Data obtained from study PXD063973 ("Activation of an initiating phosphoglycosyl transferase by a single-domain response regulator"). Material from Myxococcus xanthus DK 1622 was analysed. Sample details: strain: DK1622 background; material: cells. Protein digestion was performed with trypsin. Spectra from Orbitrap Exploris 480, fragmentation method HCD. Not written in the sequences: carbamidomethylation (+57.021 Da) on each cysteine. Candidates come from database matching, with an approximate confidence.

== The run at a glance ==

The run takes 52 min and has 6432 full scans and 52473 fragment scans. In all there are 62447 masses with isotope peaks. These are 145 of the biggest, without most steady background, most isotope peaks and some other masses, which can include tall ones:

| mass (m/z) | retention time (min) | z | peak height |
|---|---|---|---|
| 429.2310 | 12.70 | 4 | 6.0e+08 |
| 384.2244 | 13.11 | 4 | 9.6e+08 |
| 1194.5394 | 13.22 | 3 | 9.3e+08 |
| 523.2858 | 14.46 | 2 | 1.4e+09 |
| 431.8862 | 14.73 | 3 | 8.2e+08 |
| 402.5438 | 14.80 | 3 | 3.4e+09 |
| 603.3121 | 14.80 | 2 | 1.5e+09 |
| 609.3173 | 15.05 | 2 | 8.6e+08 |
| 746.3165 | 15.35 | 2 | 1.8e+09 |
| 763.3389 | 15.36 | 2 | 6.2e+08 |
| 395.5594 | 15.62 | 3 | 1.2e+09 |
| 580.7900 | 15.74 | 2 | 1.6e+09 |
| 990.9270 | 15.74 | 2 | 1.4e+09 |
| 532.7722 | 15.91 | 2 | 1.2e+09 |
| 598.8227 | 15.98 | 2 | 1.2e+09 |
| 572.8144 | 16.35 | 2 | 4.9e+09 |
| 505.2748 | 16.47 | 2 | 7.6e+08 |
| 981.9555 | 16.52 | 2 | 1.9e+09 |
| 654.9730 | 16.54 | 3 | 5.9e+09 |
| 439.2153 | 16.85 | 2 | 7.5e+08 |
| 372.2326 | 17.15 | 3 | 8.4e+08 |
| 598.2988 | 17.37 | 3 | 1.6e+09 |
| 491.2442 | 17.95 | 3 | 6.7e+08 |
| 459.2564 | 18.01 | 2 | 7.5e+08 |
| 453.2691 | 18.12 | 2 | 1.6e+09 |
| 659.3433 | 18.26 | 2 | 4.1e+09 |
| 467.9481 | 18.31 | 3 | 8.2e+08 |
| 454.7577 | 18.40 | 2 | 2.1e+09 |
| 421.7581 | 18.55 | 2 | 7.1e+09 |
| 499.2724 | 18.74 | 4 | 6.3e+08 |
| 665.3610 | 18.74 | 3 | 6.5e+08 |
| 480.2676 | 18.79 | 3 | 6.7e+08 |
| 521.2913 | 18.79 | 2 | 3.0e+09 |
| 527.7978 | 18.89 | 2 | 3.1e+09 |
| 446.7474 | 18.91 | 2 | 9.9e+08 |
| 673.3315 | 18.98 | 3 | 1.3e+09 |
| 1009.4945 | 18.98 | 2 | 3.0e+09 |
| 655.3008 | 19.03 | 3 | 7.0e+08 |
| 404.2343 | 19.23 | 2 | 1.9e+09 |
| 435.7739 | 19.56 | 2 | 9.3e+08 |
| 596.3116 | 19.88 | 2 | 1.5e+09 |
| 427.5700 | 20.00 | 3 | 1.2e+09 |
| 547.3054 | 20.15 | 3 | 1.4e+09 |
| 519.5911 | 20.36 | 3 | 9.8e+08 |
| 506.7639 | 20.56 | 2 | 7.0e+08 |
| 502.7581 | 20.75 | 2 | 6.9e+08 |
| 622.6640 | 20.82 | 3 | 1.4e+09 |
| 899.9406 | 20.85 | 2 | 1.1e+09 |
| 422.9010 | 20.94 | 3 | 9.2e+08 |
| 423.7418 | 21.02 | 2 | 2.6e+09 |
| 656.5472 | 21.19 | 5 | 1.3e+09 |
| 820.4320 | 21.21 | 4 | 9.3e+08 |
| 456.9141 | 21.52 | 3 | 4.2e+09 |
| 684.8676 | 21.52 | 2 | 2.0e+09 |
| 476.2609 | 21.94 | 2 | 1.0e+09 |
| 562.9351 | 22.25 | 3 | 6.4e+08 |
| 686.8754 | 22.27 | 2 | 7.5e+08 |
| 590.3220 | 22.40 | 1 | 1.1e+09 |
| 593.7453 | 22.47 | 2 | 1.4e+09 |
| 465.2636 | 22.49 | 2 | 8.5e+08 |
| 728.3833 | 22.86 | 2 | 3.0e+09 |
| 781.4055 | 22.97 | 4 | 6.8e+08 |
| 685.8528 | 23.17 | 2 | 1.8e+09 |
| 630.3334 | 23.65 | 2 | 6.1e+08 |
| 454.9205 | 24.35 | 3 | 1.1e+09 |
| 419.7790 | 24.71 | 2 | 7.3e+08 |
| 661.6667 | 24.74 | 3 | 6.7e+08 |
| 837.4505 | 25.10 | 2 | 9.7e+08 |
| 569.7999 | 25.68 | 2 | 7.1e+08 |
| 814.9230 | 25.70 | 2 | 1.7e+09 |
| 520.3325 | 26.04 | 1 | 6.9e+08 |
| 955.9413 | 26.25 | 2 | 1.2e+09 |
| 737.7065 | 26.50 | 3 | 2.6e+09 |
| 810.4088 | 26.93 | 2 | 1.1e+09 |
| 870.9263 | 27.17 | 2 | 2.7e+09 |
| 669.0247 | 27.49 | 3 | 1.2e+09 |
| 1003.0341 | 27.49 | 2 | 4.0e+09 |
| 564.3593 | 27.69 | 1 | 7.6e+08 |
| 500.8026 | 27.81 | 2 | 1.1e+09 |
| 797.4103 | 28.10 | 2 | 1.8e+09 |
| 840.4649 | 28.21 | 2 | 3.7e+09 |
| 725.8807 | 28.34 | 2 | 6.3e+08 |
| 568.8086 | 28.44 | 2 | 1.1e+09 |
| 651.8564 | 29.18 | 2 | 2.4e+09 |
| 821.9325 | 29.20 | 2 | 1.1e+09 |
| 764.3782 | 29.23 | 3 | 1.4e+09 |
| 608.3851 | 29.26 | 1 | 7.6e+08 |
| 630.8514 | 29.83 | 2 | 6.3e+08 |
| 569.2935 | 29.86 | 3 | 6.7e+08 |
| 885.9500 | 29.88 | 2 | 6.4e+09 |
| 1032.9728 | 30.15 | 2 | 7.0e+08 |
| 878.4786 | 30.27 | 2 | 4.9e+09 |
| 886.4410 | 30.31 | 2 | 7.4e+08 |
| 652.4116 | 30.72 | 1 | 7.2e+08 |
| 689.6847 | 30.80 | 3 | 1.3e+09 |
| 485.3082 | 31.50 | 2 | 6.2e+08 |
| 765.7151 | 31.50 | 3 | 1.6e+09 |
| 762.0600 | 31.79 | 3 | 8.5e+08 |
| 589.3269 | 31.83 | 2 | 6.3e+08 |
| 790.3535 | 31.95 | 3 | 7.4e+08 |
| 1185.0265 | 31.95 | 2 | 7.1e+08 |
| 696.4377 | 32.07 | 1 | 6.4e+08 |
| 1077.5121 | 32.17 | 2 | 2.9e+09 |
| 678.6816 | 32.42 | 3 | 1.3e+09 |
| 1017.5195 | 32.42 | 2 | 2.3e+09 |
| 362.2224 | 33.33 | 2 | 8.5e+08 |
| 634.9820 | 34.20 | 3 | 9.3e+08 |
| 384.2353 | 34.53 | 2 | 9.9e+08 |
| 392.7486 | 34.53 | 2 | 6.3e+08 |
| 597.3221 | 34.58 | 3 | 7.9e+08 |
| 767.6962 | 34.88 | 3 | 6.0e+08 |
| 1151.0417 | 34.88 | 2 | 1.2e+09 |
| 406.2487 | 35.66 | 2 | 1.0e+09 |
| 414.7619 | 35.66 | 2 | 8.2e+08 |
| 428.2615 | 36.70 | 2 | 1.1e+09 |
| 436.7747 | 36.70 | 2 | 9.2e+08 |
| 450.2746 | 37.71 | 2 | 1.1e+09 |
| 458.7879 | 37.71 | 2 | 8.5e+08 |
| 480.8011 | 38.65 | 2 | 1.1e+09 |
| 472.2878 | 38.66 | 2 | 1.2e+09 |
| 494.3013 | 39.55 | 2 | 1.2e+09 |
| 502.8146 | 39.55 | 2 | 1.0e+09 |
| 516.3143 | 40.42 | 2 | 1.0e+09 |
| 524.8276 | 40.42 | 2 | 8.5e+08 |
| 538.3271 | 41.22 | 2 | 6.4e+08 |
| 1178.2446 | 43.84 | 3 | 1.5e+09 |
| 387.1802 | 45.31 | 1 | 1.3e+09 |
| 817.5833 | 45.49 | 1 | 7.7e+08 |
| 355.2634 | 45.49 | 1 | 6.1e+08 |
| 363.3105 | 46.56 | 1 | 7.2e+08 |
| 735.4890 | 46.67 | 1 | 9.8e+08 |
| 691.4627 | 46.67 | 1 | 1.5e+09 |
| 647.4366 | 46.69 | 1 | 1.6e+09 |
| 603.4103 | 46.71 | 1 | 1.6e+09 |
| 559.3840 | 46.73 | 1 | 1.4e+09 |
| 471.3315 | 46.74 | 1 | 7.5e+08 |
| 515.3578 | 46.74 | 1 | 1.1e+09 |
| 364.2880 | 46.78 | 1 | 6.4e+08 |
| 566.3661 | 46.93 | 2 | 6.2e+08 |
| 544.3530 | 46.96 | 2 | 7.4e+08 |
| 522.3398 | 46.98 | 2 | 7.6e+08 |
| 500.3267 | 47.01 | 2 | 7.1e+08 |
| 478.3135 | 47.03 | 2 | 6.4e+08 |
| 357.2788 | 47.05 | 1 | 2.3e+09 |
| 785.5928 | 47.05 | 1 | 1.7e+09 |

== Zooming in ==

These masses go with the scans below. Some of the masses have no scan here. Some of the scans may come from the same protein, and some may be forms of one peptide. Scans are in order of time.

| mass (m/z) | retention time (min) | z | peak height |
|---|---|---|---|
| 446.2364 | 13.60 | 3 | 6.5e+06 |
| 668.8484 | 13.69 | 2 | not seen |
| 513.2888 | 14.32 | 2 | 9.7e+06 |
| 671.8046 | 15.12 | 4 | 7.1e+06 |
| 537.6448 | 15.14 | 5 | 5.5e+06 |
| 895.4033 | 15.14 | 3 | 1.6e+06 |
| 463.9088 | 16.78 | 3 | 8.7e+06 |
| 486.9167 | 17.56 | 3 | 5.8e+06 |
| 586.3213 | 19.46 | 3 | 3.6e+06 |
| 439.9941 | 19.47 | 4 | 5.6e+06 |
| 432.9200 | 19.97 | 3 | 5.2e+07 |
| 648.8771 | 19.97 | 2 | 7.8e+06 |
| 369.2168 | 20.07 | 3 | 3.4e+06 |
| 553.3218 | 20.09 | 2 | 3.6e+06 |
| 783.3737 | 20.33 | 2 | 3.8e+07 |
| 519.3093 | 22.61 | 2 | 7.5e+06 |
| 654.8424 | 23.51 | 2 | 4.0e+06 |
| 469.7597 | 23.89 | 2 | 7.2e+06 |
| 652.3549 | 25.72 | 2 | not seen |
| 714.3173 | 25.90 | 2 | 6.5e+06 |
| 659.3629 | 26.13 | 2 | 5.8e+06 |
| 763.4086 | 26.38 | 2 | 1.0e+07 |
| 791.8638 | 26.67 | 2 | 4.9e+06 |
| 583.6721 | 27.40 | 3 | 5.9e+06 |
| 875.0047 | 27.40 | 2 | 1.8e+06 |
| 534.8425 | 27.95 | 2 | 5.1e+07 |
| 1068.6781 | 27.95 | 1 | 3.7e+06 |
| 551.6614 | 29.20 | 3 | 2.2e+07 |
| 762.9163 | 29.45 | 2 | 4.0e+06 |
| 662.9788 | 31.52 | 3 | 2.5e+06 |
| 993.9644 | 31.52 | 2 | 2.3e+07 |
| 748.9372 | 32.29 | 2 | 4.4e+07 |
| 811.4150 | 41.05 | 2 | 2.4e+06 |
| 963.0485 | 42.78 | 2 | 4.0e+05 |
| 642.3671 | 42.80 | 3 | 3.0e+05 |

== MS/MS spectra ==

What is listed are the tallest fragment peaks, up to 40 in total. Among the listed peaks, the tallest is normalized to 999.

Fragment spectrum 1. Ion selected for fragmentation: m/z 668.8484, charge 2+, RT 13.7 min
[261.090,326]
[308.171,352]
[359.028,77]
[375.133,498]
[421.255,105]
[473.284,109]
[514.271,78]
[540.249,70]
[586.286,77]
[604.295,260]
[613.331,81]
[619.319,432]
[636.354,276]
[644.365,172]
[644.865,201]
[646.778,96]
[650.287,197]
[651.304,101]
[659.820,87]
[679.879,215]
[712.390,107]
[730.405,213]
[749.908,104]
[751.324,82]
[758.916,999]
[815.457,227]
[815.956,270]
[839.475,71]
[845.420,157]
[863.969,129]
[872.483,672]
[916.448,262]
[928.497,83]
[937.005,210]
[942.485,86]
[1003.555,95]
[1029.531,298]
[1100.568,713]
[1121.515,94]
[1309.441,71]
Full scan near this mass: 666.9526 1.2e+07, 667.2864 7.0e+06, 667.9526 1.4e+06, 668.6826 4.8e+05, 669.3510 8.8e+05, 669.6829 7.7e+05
Rank 1: VHALAEQDGGLAR - high
From: Serine/threonine protein kinase (MXAN_4434, Q1D418)
Assignments: 308.171 b3, 421.255 b4, 473.284 y5, 619.319 y12²⁺, 916.448 y9, 1029.531 y10, 1100.568 y11

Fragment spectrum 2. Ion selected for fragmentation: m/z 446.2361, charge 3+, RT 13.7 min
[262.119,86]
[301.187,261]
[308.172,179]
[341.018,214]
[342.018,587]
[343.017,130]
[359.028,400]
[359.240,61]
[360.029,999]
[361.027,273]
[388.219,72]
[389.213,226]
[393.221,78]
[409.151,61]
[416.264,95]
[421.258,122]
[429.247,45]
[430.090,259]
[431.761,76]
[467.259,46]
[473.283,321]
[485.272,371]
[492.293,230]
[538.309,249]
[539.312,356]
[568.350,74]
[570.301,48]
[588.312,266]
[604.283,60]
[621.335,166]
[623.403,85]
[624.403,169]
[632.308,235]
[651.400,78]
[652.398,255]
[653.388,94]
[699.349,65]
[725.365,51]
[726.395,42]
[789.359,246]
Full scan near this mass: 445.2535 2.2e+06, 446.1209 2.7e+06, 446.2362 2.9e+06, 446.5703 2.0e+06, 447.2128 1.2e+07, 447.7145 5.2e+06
The same neutral mass as scan 1, in a different charge state and at about the same time. The peaks in common include that scan's b3, b4 and y5.
Rank 1: VHALAEQDGGLAR - very high
From: Serine/threonine protein kinase (MXAN_4434, Q1D418)
Assignments: 308.172 b3, 359.240 y3, 416.264 y4, 421.258 b4, 473.283 y5, 492.293 b5, 570.301 y6-H2O, 588.312 y6, 621.335 b6, 699.349 y7-NH3
Likely interfering peptide: NFM(+15.99)PSPGK, 2+, precursor 447.21. Ions: 262.119 b2, 301.187 y3, 388.219 y4, 409.151 b3, 485.272 y5, 632.308 y6

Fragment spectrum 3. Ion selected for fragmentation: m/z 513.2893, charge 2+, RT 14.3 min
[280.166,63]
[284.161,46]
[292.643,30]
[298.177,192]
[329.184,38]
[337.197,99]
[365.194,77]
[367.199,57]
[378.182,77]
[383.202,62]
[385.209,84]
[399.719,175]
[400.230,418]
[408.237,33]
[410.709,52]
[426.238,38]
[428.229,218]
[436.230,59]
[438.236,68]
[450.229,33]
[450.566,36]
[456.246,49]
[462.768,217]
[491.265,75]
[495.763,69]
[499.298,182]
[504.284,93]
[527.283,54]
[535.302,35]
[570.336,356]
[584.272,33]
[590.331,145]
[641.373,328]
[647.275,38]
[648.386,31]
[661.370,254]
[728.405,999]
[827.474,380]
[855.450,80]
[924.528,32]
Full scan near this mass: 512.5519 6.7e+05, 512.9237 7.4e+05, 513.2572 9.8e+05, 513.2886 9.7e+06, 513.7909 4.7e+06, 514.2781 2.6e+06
Rank 1: TPVSAAVPAGR - very high
From: Serine/threonine protein kinase (MXAN_4434, Q1D418)
Assignments: 280.166 b3-H2O, 284.161 internal PVS, 298.177 b3, 329.184 internal VSAA, 367.199 b4-H2O, 383.202 y4-NH3, 385.209 b4, 400.230 y4, 426.238 internal PVSAA, 438.236 b5-H2O, 456.246 b5, 462.768 y10²⁺, 499.298 y5, 504.284 precursor-H2O²⁺, 527.283 b6, 570.336 y6, 641.373 y7, 728.405 y8, 827.474 y9, 924.528 y10
Likely interfering peptide: GLGHAVLCAK, 2+, precursor 513.28. Ions: 365.194 b4, 378.182 y3, 436.230 b5, 491.265 y4, 535.302 b6, 590.331 y5, 648.386 b7, 661.370 y6, 855.450 y8

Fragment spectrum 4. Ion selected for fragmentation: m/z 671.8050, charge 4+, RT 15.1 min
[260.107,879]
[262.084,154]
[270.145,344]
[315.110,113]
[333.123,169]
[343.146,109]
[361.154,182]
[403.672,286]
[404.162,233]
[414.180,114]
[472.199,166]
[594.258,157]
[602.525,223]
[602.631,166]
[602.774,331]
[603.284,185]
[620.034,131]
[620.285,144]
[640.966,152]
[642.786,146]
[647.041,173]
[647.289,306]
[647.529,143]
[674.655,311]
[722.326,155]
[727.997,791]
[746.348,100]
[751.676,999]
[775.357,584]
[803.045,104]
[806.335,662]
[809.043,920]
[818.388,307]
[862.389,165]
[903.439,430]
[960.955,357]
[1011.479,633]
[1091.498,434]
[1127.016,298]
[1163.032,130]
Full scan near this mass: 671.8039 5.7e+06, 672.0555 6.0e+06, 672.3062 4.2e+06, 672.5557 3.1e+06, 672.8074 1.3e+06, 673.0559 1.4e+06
Rank 1: VCTAACTDGLTQLRGHHPDESACK - very high
From: Lipoprotein (MXAN_5390, Q1D1D6)
Assignments: 260.107 b2, 262.084 internal CT, 315.110 internal CTA-H2O, 333.123 internal CTA, 343.146 b3-H2O, 361.154 b3, 403.672 y7²⁺, 404.162 internal CTAA, 414.180 b4-H2O, 472.199 y8²⁺, 594.258 y5, 602.631 y16³⁺, 640.966 y17³⁺, 647.041 y23⁴⁺, 647.289 y11²⁺, 674.655 y18³⁺, 727.997 y19³⁺, 751.676 y20³⁺, 775.357 y21³⁺, 806.335 y7, 809.043 y22³⁺, 818.388 y14²⁺, 862.389 y23³⁺, 903.439 y16²⁺, 960.955 y17²⁺, 1011.479 y18²⁺, 1091.498 y19²⁺, 1127.016 y20²⁺

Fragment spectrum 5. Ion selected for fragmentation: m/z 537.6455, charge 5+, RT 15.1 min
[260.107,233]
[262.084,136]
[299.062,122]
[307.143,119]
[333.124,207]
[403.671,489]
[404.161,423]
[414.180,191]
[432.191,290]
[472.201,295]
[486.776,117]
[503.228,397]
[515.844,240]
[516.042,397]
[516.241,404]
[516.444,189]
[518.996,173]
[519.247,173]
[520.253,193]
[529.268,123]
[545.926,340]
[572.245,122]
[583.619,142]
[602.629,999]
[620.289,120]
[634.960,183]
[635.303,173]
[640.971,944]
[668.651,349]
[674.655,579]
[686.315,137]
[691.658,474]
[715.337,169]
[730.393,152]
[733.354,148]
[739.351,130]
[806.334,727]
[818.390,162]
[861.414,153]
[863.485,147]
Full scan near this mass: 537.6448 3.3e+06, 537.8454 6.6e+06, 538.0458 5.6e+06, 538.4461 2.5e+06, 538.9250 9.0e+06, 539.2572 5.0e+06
The same neutral mass as scan 4, at another charge and at about the same time. Shared peaks include scan 4's b2, y7, y7²⁺, y8²⁺, y14²⁺, y16³⁺, y17³⁺ and y18³⁺.
Rank 1: VCTAACTDGLTQLRGHHPDESACK - high
From: Lipoprotein (MXAN_5390, Q1D1D6)
Assignments: 260.107 b2, 262.084 internal CT, 307.143 y2, 333.124 internal CTA, 403.671 y7²⁺, 404.161 internal CTAA, 414.180 b4-H2O, 432.191 b4, 472.201 y8²⁺, 503.228 b5, 545.926 y14³⁺, 583.619 y15³⁺, 602.629 y16³⁺, 640.971 y17³⁺, 674.655 y18³⁺, 806.334 y7, 818.390 y14²⁺

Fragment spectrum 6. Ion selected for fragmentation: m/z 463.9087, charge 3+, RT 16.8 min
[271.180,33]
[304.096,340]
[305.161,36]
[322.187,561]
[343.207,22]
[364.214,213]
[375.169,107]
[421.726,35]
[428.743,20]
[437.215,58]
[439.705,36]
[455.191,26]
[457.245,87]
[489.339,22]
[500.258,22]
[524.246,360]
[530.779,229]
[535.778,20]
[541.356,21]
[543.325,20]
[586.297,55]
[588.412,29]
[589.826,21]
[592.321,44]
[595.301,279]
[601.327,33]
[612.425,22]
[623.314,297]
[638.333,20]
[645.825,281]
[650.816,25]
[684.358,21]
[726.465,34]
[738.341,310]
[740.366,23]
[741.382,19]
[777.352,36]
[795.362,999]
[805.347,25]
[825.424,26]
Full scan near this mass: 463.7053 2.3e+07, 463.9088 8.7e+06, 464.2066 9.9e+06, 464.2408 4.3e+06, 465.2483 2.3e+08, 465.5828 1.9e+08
Rank 1: VTEFADGEPLRR - very high
From: Serine/threonine protein kinase (MXAN_4434, Q1D418)
Assignments: 271.180 y4²⁺, 364.214 y6²⁺, 421.726 y7²⁺, 457.245 y8²⁺, 530.779 y9²⁺, 541.356 y4, 586.297 y10-H2O²⁺, 595.301 y10²⁺, 645.825 y11²⁺, 825.424 y7-NH3
Likely interfering peptide: MGDVSDFR, 2+, precursor 463.70. Ions: 304.096 b3, 322.187 y2, 437.215 y3, 524.246 y4, 623.314 y5, 738.341 y6, 795.362 y7

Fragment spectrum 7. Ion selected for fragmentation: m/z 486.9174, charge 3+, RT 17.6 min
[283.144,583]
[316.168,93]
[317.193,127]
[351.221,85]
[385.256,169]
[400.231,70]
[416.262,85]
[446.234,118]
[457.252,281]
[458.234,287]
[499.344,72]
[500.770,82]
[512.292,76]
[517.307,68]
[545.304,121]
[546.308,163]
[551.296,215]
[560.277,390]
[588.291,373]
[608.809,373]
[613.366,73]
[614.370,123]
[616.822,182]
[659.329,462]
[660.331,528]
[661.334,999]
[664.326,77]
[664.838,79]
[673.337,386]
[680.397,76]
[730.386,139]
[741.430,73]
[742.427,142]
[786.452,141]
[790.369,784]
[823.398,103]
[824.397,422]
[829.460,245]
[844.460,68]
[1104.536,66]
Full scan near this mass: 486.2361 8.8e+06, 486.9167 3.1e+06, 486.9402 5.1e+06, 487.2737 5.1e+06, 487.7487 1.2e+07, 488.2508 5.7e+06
Rank 1: IEDTGVMLDGRPR - high
From: Membrane protein (MXAN_4134, Q1D4W4)
Assignments: 500.770 y9²⁺, 551.296 y10²⁺, 608.809 y11²⁺, 664.326 y12-H2O²⁺, 673.337 y12²⁺, 844.460 y7

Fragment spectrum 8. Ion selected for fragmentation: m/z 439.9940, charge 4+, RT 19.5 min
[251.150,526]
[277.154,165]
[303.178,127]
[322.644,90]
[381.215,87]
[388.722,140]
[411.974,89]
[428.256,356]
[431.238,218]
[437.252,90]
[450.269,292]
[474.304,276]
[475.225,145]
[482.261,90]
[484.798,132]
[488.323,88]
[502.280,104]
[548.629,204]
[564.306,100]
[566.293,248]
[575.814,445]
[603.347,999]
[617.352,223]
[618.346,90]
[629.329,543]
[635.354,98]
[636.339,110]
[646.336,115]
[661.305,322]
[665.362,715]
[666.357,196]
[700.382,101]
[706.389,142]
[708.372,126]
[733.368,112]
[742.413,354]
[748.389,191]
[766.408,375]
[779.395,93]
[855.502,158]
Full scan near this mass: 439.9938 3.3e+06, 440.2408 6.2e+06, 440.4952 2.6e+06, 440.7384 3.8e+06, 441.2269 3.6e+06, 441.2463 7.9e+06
Rank 1: IPFKDAADPDKAVLTR - high
From: Serine/threonine protein kinase (MXAN_4434, Q1D418)
Assignments: 450.269 y8²⁺, 488.323 y4, 548.629 y15³⁺, 636.339 y12²⁺, 700.382 y13²⁺
Likely interfering peptide: HLFTFSK, 2+, precursor 440.24. Ions: 251.150 b2, 381.215 y3, 482.261 y4, 629.329 y5, 646.336 b5, 733.368 b6, 742.413 y6

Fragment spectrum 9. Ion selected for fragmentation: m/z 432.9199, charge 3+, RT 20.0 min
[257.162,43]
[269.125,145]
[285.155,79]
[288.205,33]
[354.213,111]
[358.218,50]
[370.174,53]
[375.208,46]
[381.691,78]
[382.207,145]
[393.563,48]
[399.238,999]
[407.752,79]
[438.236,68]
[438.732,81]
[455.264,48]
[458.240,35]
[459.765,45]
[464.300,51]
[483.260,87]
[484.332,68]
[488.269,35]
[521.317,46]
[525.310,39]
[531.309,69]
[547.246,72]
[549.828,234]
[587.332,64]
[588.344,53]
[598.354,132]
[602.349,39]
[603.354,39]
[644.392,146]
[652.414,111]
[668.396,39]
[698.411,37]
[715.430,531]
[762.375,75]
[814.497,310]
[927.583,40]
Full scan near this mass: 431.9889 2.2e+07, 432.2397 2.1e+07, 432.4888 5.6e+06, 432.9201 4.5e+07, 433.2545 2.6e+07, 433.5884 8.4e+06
Rank 1: TPGNIVAIRPMK - very high
From: Cell shape-determining protein MreB (mreB, A0A7Y4M679)
Assignments: 269.125 internal PGN, 285.155 internal GNI, 358.218 y6²⁺, 370.174 b4, 375.208 y3, 382.207 internal PGNI, 399.238 y7-NH3²⁺, 407.752 y7²⁺, 455.264 a5, 464.300 y8²⁺, 483.260 b5, 521.317 y9²⁺, 531.309 y4, 549.828 y10²⁺, 598.354 y11²⁺, 644.392 y5, 715.430 y6, 814.497 y7, 927.583 y8

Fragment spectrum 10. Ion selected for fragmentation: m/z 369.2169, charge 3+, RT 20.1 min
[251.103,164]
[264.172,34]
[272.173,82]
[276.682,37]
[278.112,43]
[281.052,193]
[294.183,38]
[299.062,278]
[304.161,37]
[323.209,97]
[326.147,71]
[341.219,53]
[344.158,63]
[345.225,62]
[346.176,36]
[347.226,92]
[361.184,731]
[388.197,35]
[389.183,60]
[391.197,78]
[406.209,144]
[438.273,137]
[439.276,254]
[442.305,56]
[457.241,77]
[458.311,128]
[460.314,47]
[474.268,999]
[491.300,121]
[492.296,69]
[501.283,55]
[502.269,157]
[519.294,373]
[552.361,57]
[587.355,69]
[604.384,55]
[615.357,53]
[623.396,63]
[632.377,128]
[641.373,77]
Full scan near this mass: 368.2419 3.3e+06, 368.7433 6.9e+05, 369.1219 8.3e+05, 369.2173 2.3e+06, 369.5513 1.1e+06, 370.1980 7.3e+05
Rank 1: KYNLLIGER - very high
From: Cell shape-determining protein MreB (mreB, A0A7Y4M679)
Assignments: 264.172 a2, 278.112 internal YN, 294.183 y5²⁺, 304.161 y2, 341.219 internal NLL, 344.158 y3-NH3, 361.184 y3, 388.197 b3-H2O, 389.183 b3-NH3, 391.197 internal YNL, 406.209 b3, 457.241 y4-NH3, 474.268 y4, 491.300 a4, 501.283 b4-H2O, 502.269 b4-NH3, 519.294 b4, 587.355 y5, 604.384 a5, 615.357 b5-NH3, 632.377 b5

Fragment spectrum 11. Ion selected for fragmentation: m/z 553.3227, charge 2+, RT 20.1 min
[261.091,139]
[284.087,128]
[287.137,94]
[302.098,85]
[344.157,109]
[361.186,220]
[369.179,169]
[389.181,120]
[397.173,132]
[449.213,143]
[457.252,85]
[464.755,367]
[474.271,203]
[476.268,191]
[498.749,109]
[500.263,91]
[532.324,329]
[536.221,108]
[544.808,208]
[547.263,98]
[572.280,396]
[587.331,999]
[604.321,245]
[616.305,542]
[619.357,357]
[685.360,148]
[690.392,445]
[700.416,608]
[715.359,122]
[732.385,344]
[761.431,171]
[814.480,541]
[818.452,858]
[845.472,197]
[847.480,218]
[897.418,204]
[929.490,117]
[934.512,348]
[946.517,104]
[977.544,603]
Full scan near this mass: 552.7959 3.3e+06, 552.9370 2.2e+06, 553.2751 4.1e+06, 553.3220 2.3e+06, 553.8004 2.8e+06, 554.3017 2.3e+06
Rank 1: KYNLLIGER - very high
From: Cell shape-determining protein MreB (mreB, A0A7Y4M679)
Assignments: 287.137 y2-NH3, 344.157 y3-NH3, 361.186 y3, 389.181 b3-NH3, 457.252 b8-H2O²⁺, 474.271 y4, 544.808 precursor-NH3²⁺, 814.480 y7, 977.544 y8

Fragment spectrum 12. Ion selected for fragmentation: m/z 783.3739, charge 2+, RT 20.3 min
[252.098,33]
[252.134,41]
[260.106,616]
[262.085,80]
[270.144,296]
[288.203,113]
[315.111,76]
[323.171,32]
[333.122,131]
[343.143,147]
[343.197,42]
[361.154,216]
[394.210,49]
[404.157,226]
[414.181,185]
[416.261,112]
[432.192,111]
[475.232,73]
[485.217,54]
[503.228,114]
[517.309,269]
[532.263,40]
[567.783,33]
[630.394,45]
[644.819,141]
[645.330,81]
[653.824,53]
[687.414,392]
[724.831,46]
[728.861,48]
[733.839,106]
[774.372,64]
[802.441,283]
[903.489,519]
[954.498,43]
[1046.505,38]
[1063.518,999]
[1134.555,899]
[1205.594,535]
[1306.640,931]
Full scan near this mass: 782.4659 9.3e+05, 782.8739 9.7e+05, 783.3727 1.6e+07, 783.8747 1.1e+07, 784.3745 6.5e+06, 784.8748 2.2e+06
Against scan 4, the neutral mass is about 1118.46 Da lighter. Shared peaks include scan 4's b2 and b3. Moved by the same mass, divided by the ion's charge: scan 4's y19²⁺ to 532.263 (y9²⁺ here), y20²⁺ to 567.783 (y10²⁺ here).
Rank 1: VCTAACTDGLTQLR - very high
From: Lipoprotein (MXAN_5390, Q1D1D6)
Assignments: 260.106 b2, 262.085 internal CT, 288.203 y2, 315.111 internal CTA-H2O, 333.122 internal CTA, 343.143 b3-H2O, 343.197 internal LTQ, 361.154 b3, 404.157 internal CTAA, 414.181 b4-H2O, 416.261 y3, 432.192 b4, 475.232 a5, 485.217 b5-H2O, 503.228 b5, 517.309 y4, 532.263 y9²⁺, 567.783 y10²⁺, 630.394 y5, 644.819 y12-H2O²⁺, 653.824 y12²⁺, 687.414 y6, 724.831 y13-H2O²⁺, 733.839 y13²⁺, 774.372 precursor-H2O²⁺, 802.441 y7, 903.489 y8, 1063.518 y9, 1134.555 y10, 1205.594 y11, 1306.640 y12

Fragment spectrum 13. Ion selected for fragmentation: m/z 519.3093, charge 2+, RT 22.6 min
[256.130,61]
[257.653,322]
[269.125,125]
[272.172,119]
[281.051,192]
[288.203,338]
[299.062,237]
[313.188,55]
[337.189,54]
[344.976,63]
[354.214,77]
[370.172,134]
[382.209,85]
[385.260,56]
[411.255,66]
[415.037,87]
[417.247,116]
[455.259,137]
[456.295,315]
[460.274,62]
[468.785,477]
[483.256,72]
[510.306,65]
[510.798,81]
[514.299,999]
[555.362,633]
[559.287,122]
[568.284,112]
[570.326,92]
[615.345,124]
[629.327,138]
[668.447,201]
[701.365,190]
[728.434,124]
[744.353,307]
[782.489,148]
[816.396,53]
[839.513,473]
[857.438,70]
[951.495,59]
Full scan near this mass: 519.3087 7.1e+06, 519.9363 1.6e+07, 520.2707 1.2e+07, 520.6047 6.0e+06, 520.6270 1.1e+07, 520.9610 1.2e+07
Against scan 9, the neutral mass is about 259.13 Da lighter. Shared peaks include that scan's b4 and b5. Shifted by that mass: scan 9's y4 to 272.172 (y2 here), y5 to 385.260 (y3 here), y6 to 456.295 (y4 here), y7 to 555.362 (y5 here), y8 to 668.447 (y6 here).
Rank 1: TPGNIVAIRP - very high
From: Cell shape-determining protein MreB (mreB, A0A7Y4M679)
Assignments: 256.130 b3, 269.125 internal PGN, 272.172 y2, 370.172 b4, 382.209 internal PGNI, 385.260 y3, 455.259 a5, 456.295 y4, 460.274 y9-NH3²⁺, 468.785 y9²⁺, 483.256 b5, 510.306 precursor-H2O²⁺, 510.798 precursor-NH3²⁺, 555.362 y5, 668.447 y6, 782.489 y7, 839.513 y8

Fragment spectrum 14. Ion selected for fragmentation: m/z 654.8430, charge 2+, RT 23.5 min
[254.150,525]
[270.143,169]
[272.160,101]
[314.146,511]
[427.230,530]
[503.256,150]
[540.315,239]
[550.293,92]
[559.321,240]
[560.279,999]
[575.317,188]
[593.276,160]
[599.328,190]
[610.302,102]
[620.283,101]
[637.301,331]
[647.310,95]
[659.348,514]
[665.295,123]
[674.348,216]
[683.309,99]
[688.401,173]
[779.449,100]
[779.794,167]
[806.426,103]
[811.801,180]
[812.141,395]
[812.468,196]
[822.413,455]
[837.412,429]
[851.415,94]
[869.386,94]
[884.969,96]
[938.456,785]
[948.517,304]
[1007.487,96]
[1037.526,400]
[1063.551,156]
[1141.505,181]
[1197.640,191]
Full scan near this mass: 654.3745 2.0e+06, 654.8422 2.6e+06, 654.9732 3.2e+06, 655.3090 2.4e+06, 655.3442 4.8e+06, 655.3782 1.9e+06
Rank 1: GTIVTYDGIVDR - high
From: ATP-grasp domain-containing protein (MXAN_0564, Q1DEU0)
Assignments: 254.150 b3-H2O, 272.160 b3, 559.321 y5, 674.348 y6, 837.412 y7, 938.456 y8, 1037.526 y9
Likely interfering peptide: NAHSATTWSGQYVGGAEAR, 3+, precursor 654.97. Ions: 503.256 y5, 560.279 y6, 659.348 y7, 683.309 b7, 822.413 y8, 869.386 b8, 1007.487 y10, 1141.505 b11

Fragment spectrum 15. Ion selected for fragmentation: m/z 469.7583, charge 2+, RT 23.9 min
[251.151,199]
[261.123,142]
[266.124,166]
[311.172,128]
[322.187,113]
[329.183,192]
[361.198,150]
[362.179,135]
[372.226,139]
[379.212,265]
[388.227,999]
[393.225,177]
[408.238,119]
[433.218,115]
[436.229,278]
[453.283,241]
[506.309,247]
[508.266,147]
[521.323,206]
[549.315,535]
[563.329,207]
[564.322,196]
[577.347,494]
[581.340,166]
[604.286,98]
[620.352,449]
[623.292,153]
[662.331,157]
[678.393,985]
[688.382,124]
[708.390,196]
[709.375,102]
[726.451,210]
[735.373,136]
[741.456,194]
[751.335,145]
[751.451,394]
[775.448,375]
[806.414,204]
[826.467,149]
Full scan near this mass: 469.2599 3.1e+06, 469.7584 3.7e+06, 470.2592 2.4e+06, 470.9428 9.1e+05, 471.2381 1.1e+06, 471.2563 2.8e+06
Rank 1: YPTALAFR - very high
From: Serine/threonine protein kinase (MXAN_4434, Q1D418)
Assignments: 261.123 b2, 322.187 y2, 388.227 y7²⁺, 393.225 y3, 506.309 y4, 577.347 y5, 678.393 y6, 775.448 y7

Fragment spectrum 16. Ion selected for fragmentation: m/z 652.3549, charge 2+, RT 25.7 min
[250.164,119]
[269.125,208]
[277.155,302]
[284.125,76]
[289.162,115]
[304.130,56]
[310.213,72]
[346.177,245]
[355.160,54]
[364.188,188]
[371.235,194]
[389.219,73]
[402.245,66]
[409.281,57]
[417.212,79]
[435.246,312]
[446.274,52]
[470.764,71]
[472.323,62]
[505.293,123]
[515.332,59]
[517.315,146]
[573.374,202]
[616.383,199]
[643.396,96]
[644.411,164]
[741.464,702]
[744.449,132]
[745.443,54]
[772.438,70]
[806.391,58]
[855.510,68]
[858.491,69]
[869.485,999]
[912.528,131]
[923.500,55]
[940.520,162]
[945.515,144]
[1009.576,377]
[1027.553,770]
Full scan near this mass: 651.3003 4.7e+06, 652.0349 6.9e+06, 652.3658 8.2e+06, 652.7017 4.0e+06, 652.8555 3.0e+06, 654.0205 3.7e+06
Rank 1: LYSAPEQLLGGR - very high
From: Serine/threonine protein kinase (MXAN_4434, Q1D418)
Assignments: 277.155 b2, 289.162 y3, 346.177 b3-H2O, 355.160 internal PEQ, 364.188 b3, 402.245 y4, 417.212 b4-H2O, 435.246 y8²⁺, 470.764 y9²⁺, 515.332 y5, 643.396 y6, 772.438 y7, 869.485 y8, 923.500 y9-NH3, 940.520 y9, 1027.553 y10
Likely interfering peptide: KFVAAVQNSPGNPATALLR, 3+, precursor 652.03. Ions: 446.274 b4, 472.323 y4, 517.315 b5, 573.374 y5, 616.383 b6, 644.411 y6, 741.464 y7, 855.510 y8, 912.528 y9, 945.515 b9, 1009.576 y10

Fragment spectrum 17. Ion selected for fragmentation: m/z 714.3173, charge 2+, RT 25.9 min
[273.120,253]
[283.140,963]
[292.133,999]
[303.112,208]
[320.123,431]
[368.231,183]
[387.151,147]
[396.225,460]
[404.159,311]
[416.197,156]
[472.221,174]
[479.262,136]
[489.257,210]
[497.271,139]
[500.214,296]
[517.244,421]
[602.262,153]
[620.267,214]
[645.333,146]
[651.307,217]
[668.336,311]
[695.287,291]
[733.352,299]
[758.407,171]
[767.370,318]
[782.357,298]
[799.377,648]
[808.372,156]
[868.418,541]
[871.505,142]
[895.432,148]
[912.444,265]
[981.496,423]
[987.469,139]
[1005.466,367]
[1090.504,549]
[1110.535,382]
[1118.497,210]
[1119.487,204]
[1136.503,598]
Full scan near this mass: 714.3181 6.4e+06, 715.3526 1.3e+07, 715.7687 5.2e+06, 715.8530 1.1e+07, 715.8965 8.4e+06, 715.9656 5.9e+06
Rank 1: SSYPGQITGNMIC - high
From: Trypsin (P00761, Sus scrofa), a common contaminant
Assignments: 273.120 internal TGN, 283.140 internal PGQ, 292.133 y2, 303.112 internal GNM, 320.123 b3-H2O, 396.225 internal PGQI, 404.159 internal TGNM, 416.197 internal GNMI, 497.271 internal PGQIT, 602.262 b6-H2O, 620.267 b6, 695.287 y6, 733.352 b7, 808.372 y7, 1005.466 b10, 1090.504 y10, 1118.497 b11-H2O, 1119.487 b11-NH3, 1136.503 b11

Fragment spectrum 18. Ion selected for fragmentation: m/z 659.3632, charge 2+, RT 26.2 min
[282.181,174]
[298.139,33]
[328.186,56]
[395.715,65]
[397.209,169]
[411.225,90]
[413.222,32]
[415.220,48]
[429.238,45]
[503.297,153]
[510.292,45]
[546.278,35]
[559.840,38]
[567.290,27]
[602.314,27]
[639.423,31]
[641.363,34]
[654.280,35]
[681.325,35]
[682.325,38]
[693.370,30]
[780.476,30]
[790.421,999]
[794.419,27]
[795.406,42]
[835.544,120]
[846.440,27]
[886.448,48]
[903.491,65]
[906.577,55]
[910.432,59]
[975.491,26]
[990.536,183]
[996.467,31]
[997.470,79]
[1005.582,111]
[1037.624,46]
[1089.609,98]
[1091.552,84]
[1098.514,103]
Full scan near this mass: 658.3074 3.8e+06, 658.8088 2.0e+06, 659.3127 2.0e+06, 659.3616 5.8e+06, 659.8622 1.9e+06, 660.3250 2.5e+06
Rank 1: VEVSIPGQYLGR - high
From: Serine/threonine protein kinase (MXAN_4434, Q1D418)
Assignments: 328.186 b3, 395.715 y7²⁺, 397.209 b4-H2O, 415.220 b4, 429.238 internal EVSI, 510.292 b5-H2O, 693.370 y6, 790.421 y7, 990.536 y9, 1089.609 y10

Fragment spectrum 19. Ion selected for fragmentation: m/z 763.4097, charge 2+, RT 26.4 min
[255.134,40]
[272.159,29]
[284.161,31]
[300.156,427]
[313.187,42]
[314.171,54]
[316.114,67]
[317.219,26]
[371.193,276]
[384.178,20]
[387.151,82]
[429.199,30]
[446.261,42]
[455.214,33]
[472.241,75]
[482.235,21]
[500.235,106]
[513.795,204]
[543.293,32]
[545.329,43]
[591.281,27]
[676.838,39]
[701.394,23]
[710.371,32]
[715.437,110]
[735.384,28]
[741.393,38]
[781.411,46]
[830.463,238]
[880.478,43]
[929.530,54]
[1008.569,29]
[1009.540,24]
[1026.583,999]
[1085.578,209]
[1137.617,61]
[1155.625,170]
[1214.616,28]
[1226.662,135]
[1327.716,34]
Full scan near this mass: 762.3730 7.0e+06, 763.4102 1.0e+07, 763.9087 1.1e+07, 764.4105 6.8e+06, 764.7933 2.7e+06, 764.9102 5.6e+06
Rank 1: DALAEPVN(+0.98)GIVEAVK - very high
From: Cell shape-determining protein MreB (mreB, A0A7Y4M679)
Assignments: 272.159 a3, 300.156 b3, 314.171 internal LAE, 317.219 y3, 371.193 b4, 446.261 y4, 472.241 a5, 500.235 b5, 513.795 y10²⁺, 545.329 y5, 715.437 y7, 830.463 y8, 929.530 y9, 1008.569 y10-H2O, 1026.583 y10, 1137.617 y11-H2O, 1155.625 y11, 1226.662 y12

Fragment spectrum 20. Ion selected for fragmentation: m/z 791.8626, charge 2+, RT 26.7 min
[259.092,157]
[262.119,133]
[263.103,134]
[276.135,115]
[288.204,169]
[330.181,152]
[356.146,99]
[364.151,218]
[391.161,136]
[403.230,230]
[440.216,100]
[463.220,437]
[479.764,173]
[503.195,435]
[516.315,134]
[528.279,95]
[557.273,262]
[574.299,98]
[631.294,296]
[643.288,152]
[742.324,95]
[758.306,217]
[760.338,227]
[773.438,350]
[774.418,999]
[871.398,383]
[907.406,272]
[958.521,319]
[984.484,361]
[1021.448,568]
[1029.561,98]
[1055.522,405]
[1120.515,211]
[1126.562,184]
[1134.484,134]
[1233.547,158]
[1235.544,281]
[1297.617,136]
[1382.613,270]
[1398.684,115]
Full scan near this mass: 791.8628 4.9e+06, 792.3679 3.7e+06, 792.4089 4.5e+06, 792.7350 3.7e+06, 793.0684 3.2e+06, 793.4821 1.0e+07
Rank 1: VTFDVNFEKPEEE - high
From: Serine/threonine protein kinase (MXAN_4434, Q1D418)
Assignments: 259.092 y2-H2O, 330.181 b3-H2O, 356.146 internal PEE, 364.151 internal TFD, 391.161 internal NFE, 463.220 b4, 503.195 y4, 631.294 y5, 760.338 y6, 907.406 y7, 1021.448 y8, 1120.515 y9, 1235.544 y10, 1382.613 y11
Likely interfering peptide: YDFQGTHADVVLAPDNTAITVK, 3+, precursor 792.40. Ions: 958.521 y9, 1029.561 y10, 1134.484 b10, 1233.547 b11

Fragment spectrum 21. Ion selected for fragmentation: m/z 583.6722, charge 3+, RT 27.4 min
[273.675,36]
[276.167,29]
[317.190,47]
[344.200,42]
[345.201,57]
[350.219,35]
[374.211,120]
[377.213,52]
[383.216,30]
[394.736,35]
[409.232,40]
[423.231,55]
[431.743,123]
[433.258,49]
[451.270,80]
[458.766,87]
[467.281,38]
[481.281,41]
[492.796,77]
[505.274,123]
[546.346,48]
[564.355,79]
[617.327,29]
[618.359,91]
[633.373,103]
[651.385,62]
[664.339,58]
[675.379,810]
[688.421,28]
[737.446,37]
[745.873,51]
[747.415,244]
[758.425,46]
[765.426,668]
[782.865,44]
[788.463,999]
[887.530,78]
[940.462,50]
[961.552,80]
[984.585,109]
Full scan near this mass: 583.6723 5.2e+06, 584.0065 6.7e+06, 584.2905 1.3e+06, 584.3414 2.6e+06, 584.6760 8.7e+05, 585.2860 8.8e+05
Rank 1: HVLTLSNPVLGIQTTR - very high
From: Serine/threonine protein kinase (MXAN_4434, Q1D418)
Assignments: 273.675 b5-H2O²⁺, 276.167 y2, 317.190 b6-H2O²⁺, 350.219 b3, 374.211 b7-H2O²⁺, 377.213 y3, 383.216 b7²⁺, 394.736 y7²⁺, 423.231 b8-NH3²⁺, 431.743 b8²⁺, 433.258 b4-H2O, 451.270 b4, 481.281 b9²⁺, 492.796 y9²⁺, 505.274 y4, 546.346 b5-H2O, 564.355 b5, 618.359 y5, 633.373 b6-H2O, 651.385 b6, 675.379 y6, 747.415 b7-H2O, 765.426 b7, 788.463 y7, 887.530 y8, 961.552 b9, 984.585 y9

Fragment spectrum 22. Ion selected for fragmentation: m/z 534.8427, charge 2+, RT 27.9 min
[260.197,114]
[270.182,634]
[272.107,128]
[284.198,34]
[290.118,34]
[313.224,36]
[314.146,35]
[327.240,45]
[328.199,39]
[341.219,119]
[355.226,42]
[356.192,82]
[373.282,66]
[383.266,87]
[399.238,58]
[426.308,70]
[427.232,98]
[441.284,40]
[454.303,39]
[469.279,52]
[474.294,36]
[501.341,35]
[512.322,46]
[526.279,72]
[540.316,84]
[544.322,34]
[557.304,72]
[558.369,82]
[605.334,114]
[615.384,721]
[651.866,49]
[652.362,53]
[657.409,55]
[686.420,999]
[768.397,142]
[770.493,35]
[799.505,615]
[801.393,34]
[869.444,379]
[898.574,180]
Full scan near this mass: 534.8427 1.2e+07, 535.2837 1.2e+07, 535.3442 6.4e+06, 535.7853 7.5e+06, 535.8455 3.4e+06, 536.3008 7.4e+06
Rank 1: GIVLAGGGALLK - very high
From: Cell shape-determining protein MreB (mreB, A0A7Y4M679)
Assignments: 260.197 y2, 270.182 b3, 284.198 internal VLA, 341.219 internal VLAG, 373.282 y3, 383.266 b4, 426.308 y4-H2O, 454.303 b5, 501.341 y5, 615.384 y7, 686.420 y8, 799.505 y9, 898.574 y10
Likely interfering peptide: SLTYMDVLK, 2+, precursor 535.28. Ions: 474.294 y4, 605.334 y5, 768.397 y6, 869.444 y7

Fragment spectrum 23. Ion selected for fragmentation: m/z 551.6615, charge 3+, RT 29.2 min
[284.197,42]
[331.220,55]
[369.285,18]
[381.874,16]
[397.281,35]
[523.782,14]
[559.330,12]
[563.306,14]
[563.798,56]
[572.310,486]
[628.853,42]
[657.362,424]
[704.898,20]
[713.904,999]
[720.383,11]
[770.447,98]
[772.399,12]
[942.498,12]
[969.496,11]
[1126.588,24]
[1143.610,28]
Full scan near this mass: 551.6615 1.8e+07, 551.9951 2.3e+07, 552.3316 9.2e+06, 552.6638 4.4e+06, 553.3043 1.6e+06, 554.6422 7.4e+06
Rank 1: IIIGIPSGITEVERR - very high
From: Cell shape-determining protein MreB (mreB, A0A7Y4M679)
Assignments: 284.197 internal IIG, 331.220 y2, 369.285 a4, 397.281 b4, 523.782 y9²⁺, 559.330 y4, 563.306 y10-H2O²⁺, 563.798 y10-NH3²⁺, 572.310 y10²⁺, 628.853 y11²⁺, 657.362 y12²⁺, 704.898 y13-H2O²⁺, 713.904 y13²⁺, 770.447 y14²⁺, 772.399 y6-NH3, 942.498 y8-NH3, 1126.588 y10-NH3, 1143.610 y10

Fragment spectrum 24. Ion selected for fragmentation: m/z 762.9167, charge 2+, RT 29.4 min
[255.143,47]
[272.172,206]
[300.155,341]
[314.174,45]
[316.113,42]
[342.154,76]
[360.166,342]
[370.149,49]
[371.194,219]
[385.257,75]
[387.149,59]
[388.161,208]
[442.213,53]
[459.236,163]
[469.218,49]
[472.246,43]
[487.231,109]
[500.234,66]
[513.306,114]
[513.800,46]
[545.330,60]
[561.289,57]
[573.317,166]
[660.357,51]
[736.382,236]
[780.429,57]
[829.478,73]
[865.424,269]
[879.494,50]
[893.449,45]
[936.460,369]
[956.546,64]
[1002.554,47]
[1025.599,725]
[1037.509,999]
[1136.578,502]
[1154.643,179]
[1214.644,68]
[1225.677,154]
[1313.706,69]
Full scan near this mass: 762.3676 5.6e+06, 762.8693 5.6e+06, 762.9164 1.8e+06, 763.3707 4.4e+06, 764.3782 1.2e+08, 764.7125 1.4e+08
Compared with scan 19, the neutral mass is about 0.99 Da lighter. Shared peaks include scan 19's b3, b4, b5 and y5. Shifted by that mass, divided by the ion's charge: scan 19's y8 to 829.478, y10 to 1025.599, y10²⁺ to 513.306, y11 to 1154.643, y12 to 1225.677.
Rank 1: DALAEPVNGIVEAVK - high
From: Cell shape-determining protein MreB (mreB, A0A7Y4M679)
Assignments: 300.155 b3, 371.194 b4, 500.234 b5, 513.306 y10²⁺, 545.330 y5, 829.478 y8, 1025.599 y10, 1154.643 y11, 1225.677 y12
Likely interfering peptide: GSGWVTAEYGMLPR, 2+, precursor 762.37. Ions: 272.172 y2, 385.257 y3, 388.161 b4, 487.231 b5, 573.317 y5, 736.382 y6, 865.424 y7, 936.460 y8, 1037.509 y9, 1136.578 y10

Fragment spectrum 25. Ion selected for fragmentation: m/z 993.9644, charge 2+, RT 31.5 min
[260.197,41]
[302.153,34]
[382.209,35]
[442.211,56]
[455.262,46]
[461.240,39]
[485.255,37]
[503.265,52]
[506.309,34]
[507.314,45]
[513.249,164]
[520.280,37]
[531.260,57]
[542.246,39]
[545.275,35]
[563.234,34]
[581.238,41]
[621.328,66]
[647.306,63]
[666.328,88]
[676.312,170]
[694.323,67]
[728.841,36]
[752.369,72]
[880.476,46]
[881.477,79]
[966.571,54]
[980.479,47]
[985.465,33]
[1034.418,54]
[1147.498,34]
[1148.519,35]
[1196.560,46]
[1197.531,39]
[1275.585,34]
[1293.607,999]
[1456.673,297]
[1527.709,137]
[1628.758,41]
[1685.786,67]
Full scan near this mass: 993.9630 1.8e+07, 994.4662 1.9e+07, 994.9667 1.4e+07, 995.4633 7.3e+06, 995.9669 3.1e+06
Rank 1: MGIGTAYPTDEVMTMEIK - very high
From: Cell shape-determining protein MreB (mreB, A0A7Y4M679)
Assignments: 260.197 y2, 302.153 b3, 442.211 b5-H2O, 503.265 a6, 513.249 b6-H2O, 520.280 y4, 531.260 b6, 542.246 internal PTDEV, 621.328 y5, 647.306 y11²⁺, 666.328 a7, 676.312 b7-H2O, 694.323 b7, 728.841 y12²⁺, 752.369 y6, 980.479 y8, 1196.560 y10, 1275.585 y11-H2O, 1293.607 y11, 1456.673 y12, 1527.709 y13, 1628.758 y14, 1685.786 y15

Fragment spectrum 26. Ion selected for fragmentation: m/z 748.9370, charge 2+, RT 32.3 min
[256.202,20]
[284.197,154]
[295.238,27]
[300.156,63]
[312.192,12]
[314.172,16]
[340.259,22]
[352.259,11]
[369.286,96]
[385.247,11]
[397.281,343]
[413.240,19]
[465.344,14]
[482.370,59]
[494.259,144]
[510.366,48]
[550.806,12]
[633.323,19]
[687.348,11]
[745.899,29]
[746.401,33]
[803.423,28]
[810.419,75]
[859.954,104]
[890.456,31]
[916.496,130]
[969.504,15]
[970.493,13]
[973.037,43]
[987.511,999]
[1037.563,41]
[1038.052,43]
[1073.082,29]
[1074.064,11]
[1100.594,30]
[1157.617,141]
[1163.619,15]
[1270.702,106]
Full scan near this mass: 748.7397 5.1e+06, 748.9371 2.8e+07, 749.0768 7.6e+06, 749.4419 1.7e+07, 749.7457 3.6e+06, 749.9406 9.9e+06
Against scan 23, this peptide measures about 156.10 Da lighter. Shared peaks include that scan's b4. Moved by the same mass, divided by the ion's charge: that scan's y10 to 987.511 (y9 here), y10²⁺ to 494.259 (y9²⁺ here), y11²⁺ to 550.806 (y10²⁺ here).
Rank 1: IIIGIPSGITEVER - very high
From: Cell shape-determining protein MreB (mreB, A0A7Y4M679)
Assignments: 284.197 internal IIG, 340.259 b3, 369.286 a4, 397.281 b4, 482.370 a5, 494.259 y9²⁺, 510.366 b5, 550.806 y10²⁺, 633.323 y5, 746.401 y6, 803.423 y7, 890.456 y8, 969.504 y9-H2O, 970.493 y9-NH3, 987.511 y9, 1100.594 y10, 1157.617 y11, 1270.702 y12

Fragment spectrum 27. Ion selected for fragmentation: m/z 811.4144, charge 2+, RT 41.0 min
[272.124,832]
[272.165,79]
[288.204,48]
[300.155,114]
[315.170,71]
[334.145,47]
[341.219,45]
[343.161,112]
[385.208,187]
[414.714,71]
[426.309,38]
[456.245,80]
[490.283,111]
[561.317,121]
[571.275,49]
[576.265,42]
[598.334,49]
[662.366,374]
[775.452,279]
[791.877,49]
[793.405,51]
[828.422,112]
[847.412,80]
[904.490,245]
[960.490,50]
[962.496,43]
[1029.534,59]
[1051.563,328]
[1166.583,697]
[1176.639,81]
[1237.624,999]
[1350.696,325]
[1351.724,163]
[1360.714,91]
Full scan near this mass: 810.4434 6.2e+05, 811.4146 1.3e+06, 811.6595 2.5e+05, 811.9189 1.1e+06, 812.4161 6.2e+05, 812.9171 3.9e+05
Rank 1: DGVIADFEITAAMLR - very high
From: Cell shape-determining protein MreB (mreB, A0A7Y4M679)
Assignments: 272.124 b3, 288.204 y2, 300.155 internal IAD, 341.219 internal GVIA, 385.208 b4, 456.245 b5, 490.283 y4, 561.317 y5, 571.275 b6, 662.366 y6, 775.452 y7, 904.490 y8, 1051.563 y9, 1166.583 y10, 1237.624 y11, 1350.696 y12

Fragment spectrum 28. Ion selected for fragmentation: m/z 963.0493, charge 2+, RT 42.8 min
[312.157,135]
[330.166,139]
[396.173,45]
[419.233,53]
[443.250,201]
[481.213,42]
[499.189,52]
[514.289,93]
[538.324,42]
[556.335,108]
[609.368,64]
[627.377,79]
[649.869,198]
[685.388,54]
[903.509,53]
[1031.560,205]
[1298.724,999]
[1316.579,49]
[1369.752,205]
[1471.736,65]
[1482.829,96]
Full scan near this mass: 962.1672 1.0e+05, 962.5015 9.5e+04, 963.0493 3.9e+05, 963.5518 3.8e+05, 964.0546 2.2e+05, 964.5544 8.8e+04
Rank 1: DTLLLAPGIGAGALALATMR - high
From: Membrane protein (MXAN_4134, Q1D4W4)
Assignments: 312.157 b3-H2O, 330.166 b3, 443.250 b4, 538.324 b5-H2O, 556.335 b5, 609.368 b6-H2O, 627.377 b6, 649.869 y14²⁺, 685.388 y15²⁺, 903.509 y9, 1031.560 y11, 1298.724 y14, 1369.752 y15, 1482.829 y16

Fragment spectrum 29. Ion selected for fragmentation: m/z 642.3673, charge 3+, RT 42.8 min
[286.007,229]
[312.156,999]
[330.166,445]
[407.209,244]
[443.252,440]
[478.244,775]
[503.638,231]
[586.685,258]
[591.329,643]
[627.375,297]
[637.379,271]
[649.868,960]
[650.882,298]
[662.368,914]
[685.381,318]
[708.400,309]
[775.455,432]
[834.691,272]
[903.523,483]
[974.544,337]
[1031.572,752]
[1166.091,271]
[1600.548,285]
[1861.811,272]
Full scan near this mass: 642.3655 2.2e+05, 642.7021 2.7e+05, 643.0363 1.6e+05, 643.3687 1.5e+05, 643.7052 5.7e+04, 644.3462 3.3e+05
Same neutral mass as scan 28, in a different charge state and at about the same time. Shared peaks include that scan's b3, b4, b6, y9, y11, y14²⁺ and y15²⁺.
Rank 1: DTLLLAPGIGAGALALATMR - very high
From: Membrane protein (MXAN_4134, Q1D4W4)
Assignments: 312.156 b3-H2O, 330.166 b3, 407.209 y3, 443.252 b4, 478.244 y4, 591.329 y5, 627.375 b6, 649.868 y14²⁺, 662.368 y6, 685.381 y15²⁺, 775.455 y7, 903.523 y9, 974.544 y10, 1031.572 y11

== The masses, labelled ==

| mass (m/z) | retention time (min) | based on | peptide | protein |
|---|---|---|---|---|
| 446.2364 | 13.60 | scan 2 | VHALAEQDGGLAR | Serine/threonine protein kinase (Q1D418) |
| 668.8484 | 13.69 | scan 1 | VHALAEQDGGLAR | Serine/threonine protein kinase (Q1D418) |
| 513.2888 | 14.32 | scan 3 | TPVSAAVPAGR | Serine/threonine protein kinase (Q1D418) |
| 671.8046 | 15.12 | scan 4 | VCTAACTDGLTQLRGHHPDESACK | Lipoprotein (Q1D1D6) |
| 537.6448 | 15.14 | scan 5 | VCTAACTDGLTQLRGHHPDESACK | Lipoprotein (Q1D1D6) |
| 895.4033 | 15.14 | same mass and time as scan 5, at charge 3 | VCTAACTDGLTQLRGHHPDESACK | Lipoprotein (Q1D1D6) |
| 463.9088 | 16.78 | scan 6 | VTEFADGEPLRR | Serine/threonine protein kinase (Q1D418) |
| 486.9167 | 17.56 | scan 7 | IEDTGVMLDGRPR | Membrane protein (Q1D4W4) |
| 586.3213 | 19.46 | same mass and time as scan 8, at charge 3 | IPFKDAADPDKAVLTR | Serine/threonine protein kinase (Q1D418) |
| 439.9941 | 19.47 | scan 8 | IPFKDAADPDKAVLTR | Serine/threonine protein kinase (Q1D418) |
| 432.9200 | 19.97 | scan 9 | TPGNIVAIRPMK | mreB |
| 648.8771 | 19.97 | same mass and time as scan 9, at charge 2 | TPGNIVAIRPMK | mreB |
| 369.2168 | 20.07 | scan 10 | KYNLLIGER | mreB |
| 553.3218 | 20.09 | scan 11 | KYNLLIGER | mreB |
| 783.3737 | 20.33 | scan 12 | VCTAACTDGLTQLR | Lipoprotein (Q1D1D6) |
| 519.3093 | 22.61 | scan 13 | TPGNIVAIRP | mreB |
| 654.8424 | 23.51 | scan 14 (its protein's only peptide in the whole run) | GTIVTYDGIVDR | ATP-grasp domain-containing protein (Q1DEU0) (rests on one peptide) |
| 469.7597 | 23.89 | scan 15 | YPTALAFR | Serine/threonine protein kinase (Q1D418) |
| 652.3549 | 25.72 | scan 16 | LYSAPEQLLGGR | Serine/threonine protein kinase (Q1D418) |
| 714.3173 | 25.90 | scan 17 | SSYPGQITGNMIC | Trypsin (P00761) of Sus scrofa, a contaminant |
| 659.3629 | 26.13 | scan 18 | VEVSIPGQYLGR | Serine/threonine protein kinase (Q1D418) |
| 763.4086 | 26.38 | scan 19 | DALAEPVN(+0.98)GIVEAVK | mreB |
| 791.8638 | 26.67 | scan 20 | VTFDVNFEKPEEE | Serine/threonine protein kinase (Q1D418) |
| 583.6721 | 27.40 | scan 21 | HVLTLSNPVLGIQTTR | Serine/threonine protein kinase (Q1D418) |
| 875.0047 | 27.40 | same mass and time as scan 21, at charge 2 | HVLTLSNPVLGIQTTR | Serine/threonine protein kinase (Q1D418) |
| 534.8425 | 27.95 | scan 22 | GIVLAGGGALLK | mreB |
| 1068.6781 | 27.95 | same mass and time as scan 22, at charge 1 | GIVLAGGGALLK | mreB |
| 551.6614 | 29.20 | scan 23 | IIIGIPSGITEVERR | mreB |
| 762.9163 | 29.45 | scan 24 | DALAEPVNGIVEAVK | mreB |
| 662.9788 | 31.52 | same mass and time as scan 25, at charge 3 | MGIGTAYPTDEVMTMEIK | mreB |
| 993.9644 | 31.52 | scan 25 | MGIGTAYPTDEVMTMEIK | mreB |
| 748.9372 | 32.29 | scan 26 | IIIGIPSGITEVER | mreB |
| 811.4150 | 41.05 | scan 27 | DGVIADFEITAAMLR | mreB |
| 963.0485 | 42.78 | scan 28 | DTLLLAPGIGAGALALATMR | Membrane protein (Q1D4W4) |
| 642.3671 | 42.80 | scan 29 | DTLLLAPGIGAGALALATMR | Membrane protein (Q1D4W4) |

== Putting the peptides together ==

- Scans 1, 2, 3, 6, 8, 15, 16, 18, 20 and 21: 9 peptides of Serine/threonine protein kinase (MXAN_4434, Q1D418). These scans cover residues 72-96, 177-188, 212-227, 256-263, 598-636 and 712-724 of its 724 residues.
- Scans 4, 5 and 12: 2 peptides of Lipoprotein (MXAN_5390, Q1D1D6). These scans cover residues 65-88 of its 88 residues.
- Scans 7, 28 and 29: 2 peptides of Membrane protein (MXAN_4134, Q1D4W4). These scans cover residues 253-265 and 430-449 of its 532 residues.
- Scans 9, 10, 11, 13, 19, 22, 23, 24, 25, 26 and 27: 9 peptides of Cell shape-determining protein MreB (mreB, A0A7Y4M679). These scans cover residues 65-91, 108-122, 203-211, 218-235, 256-270 and 288-299 of its 344 residues.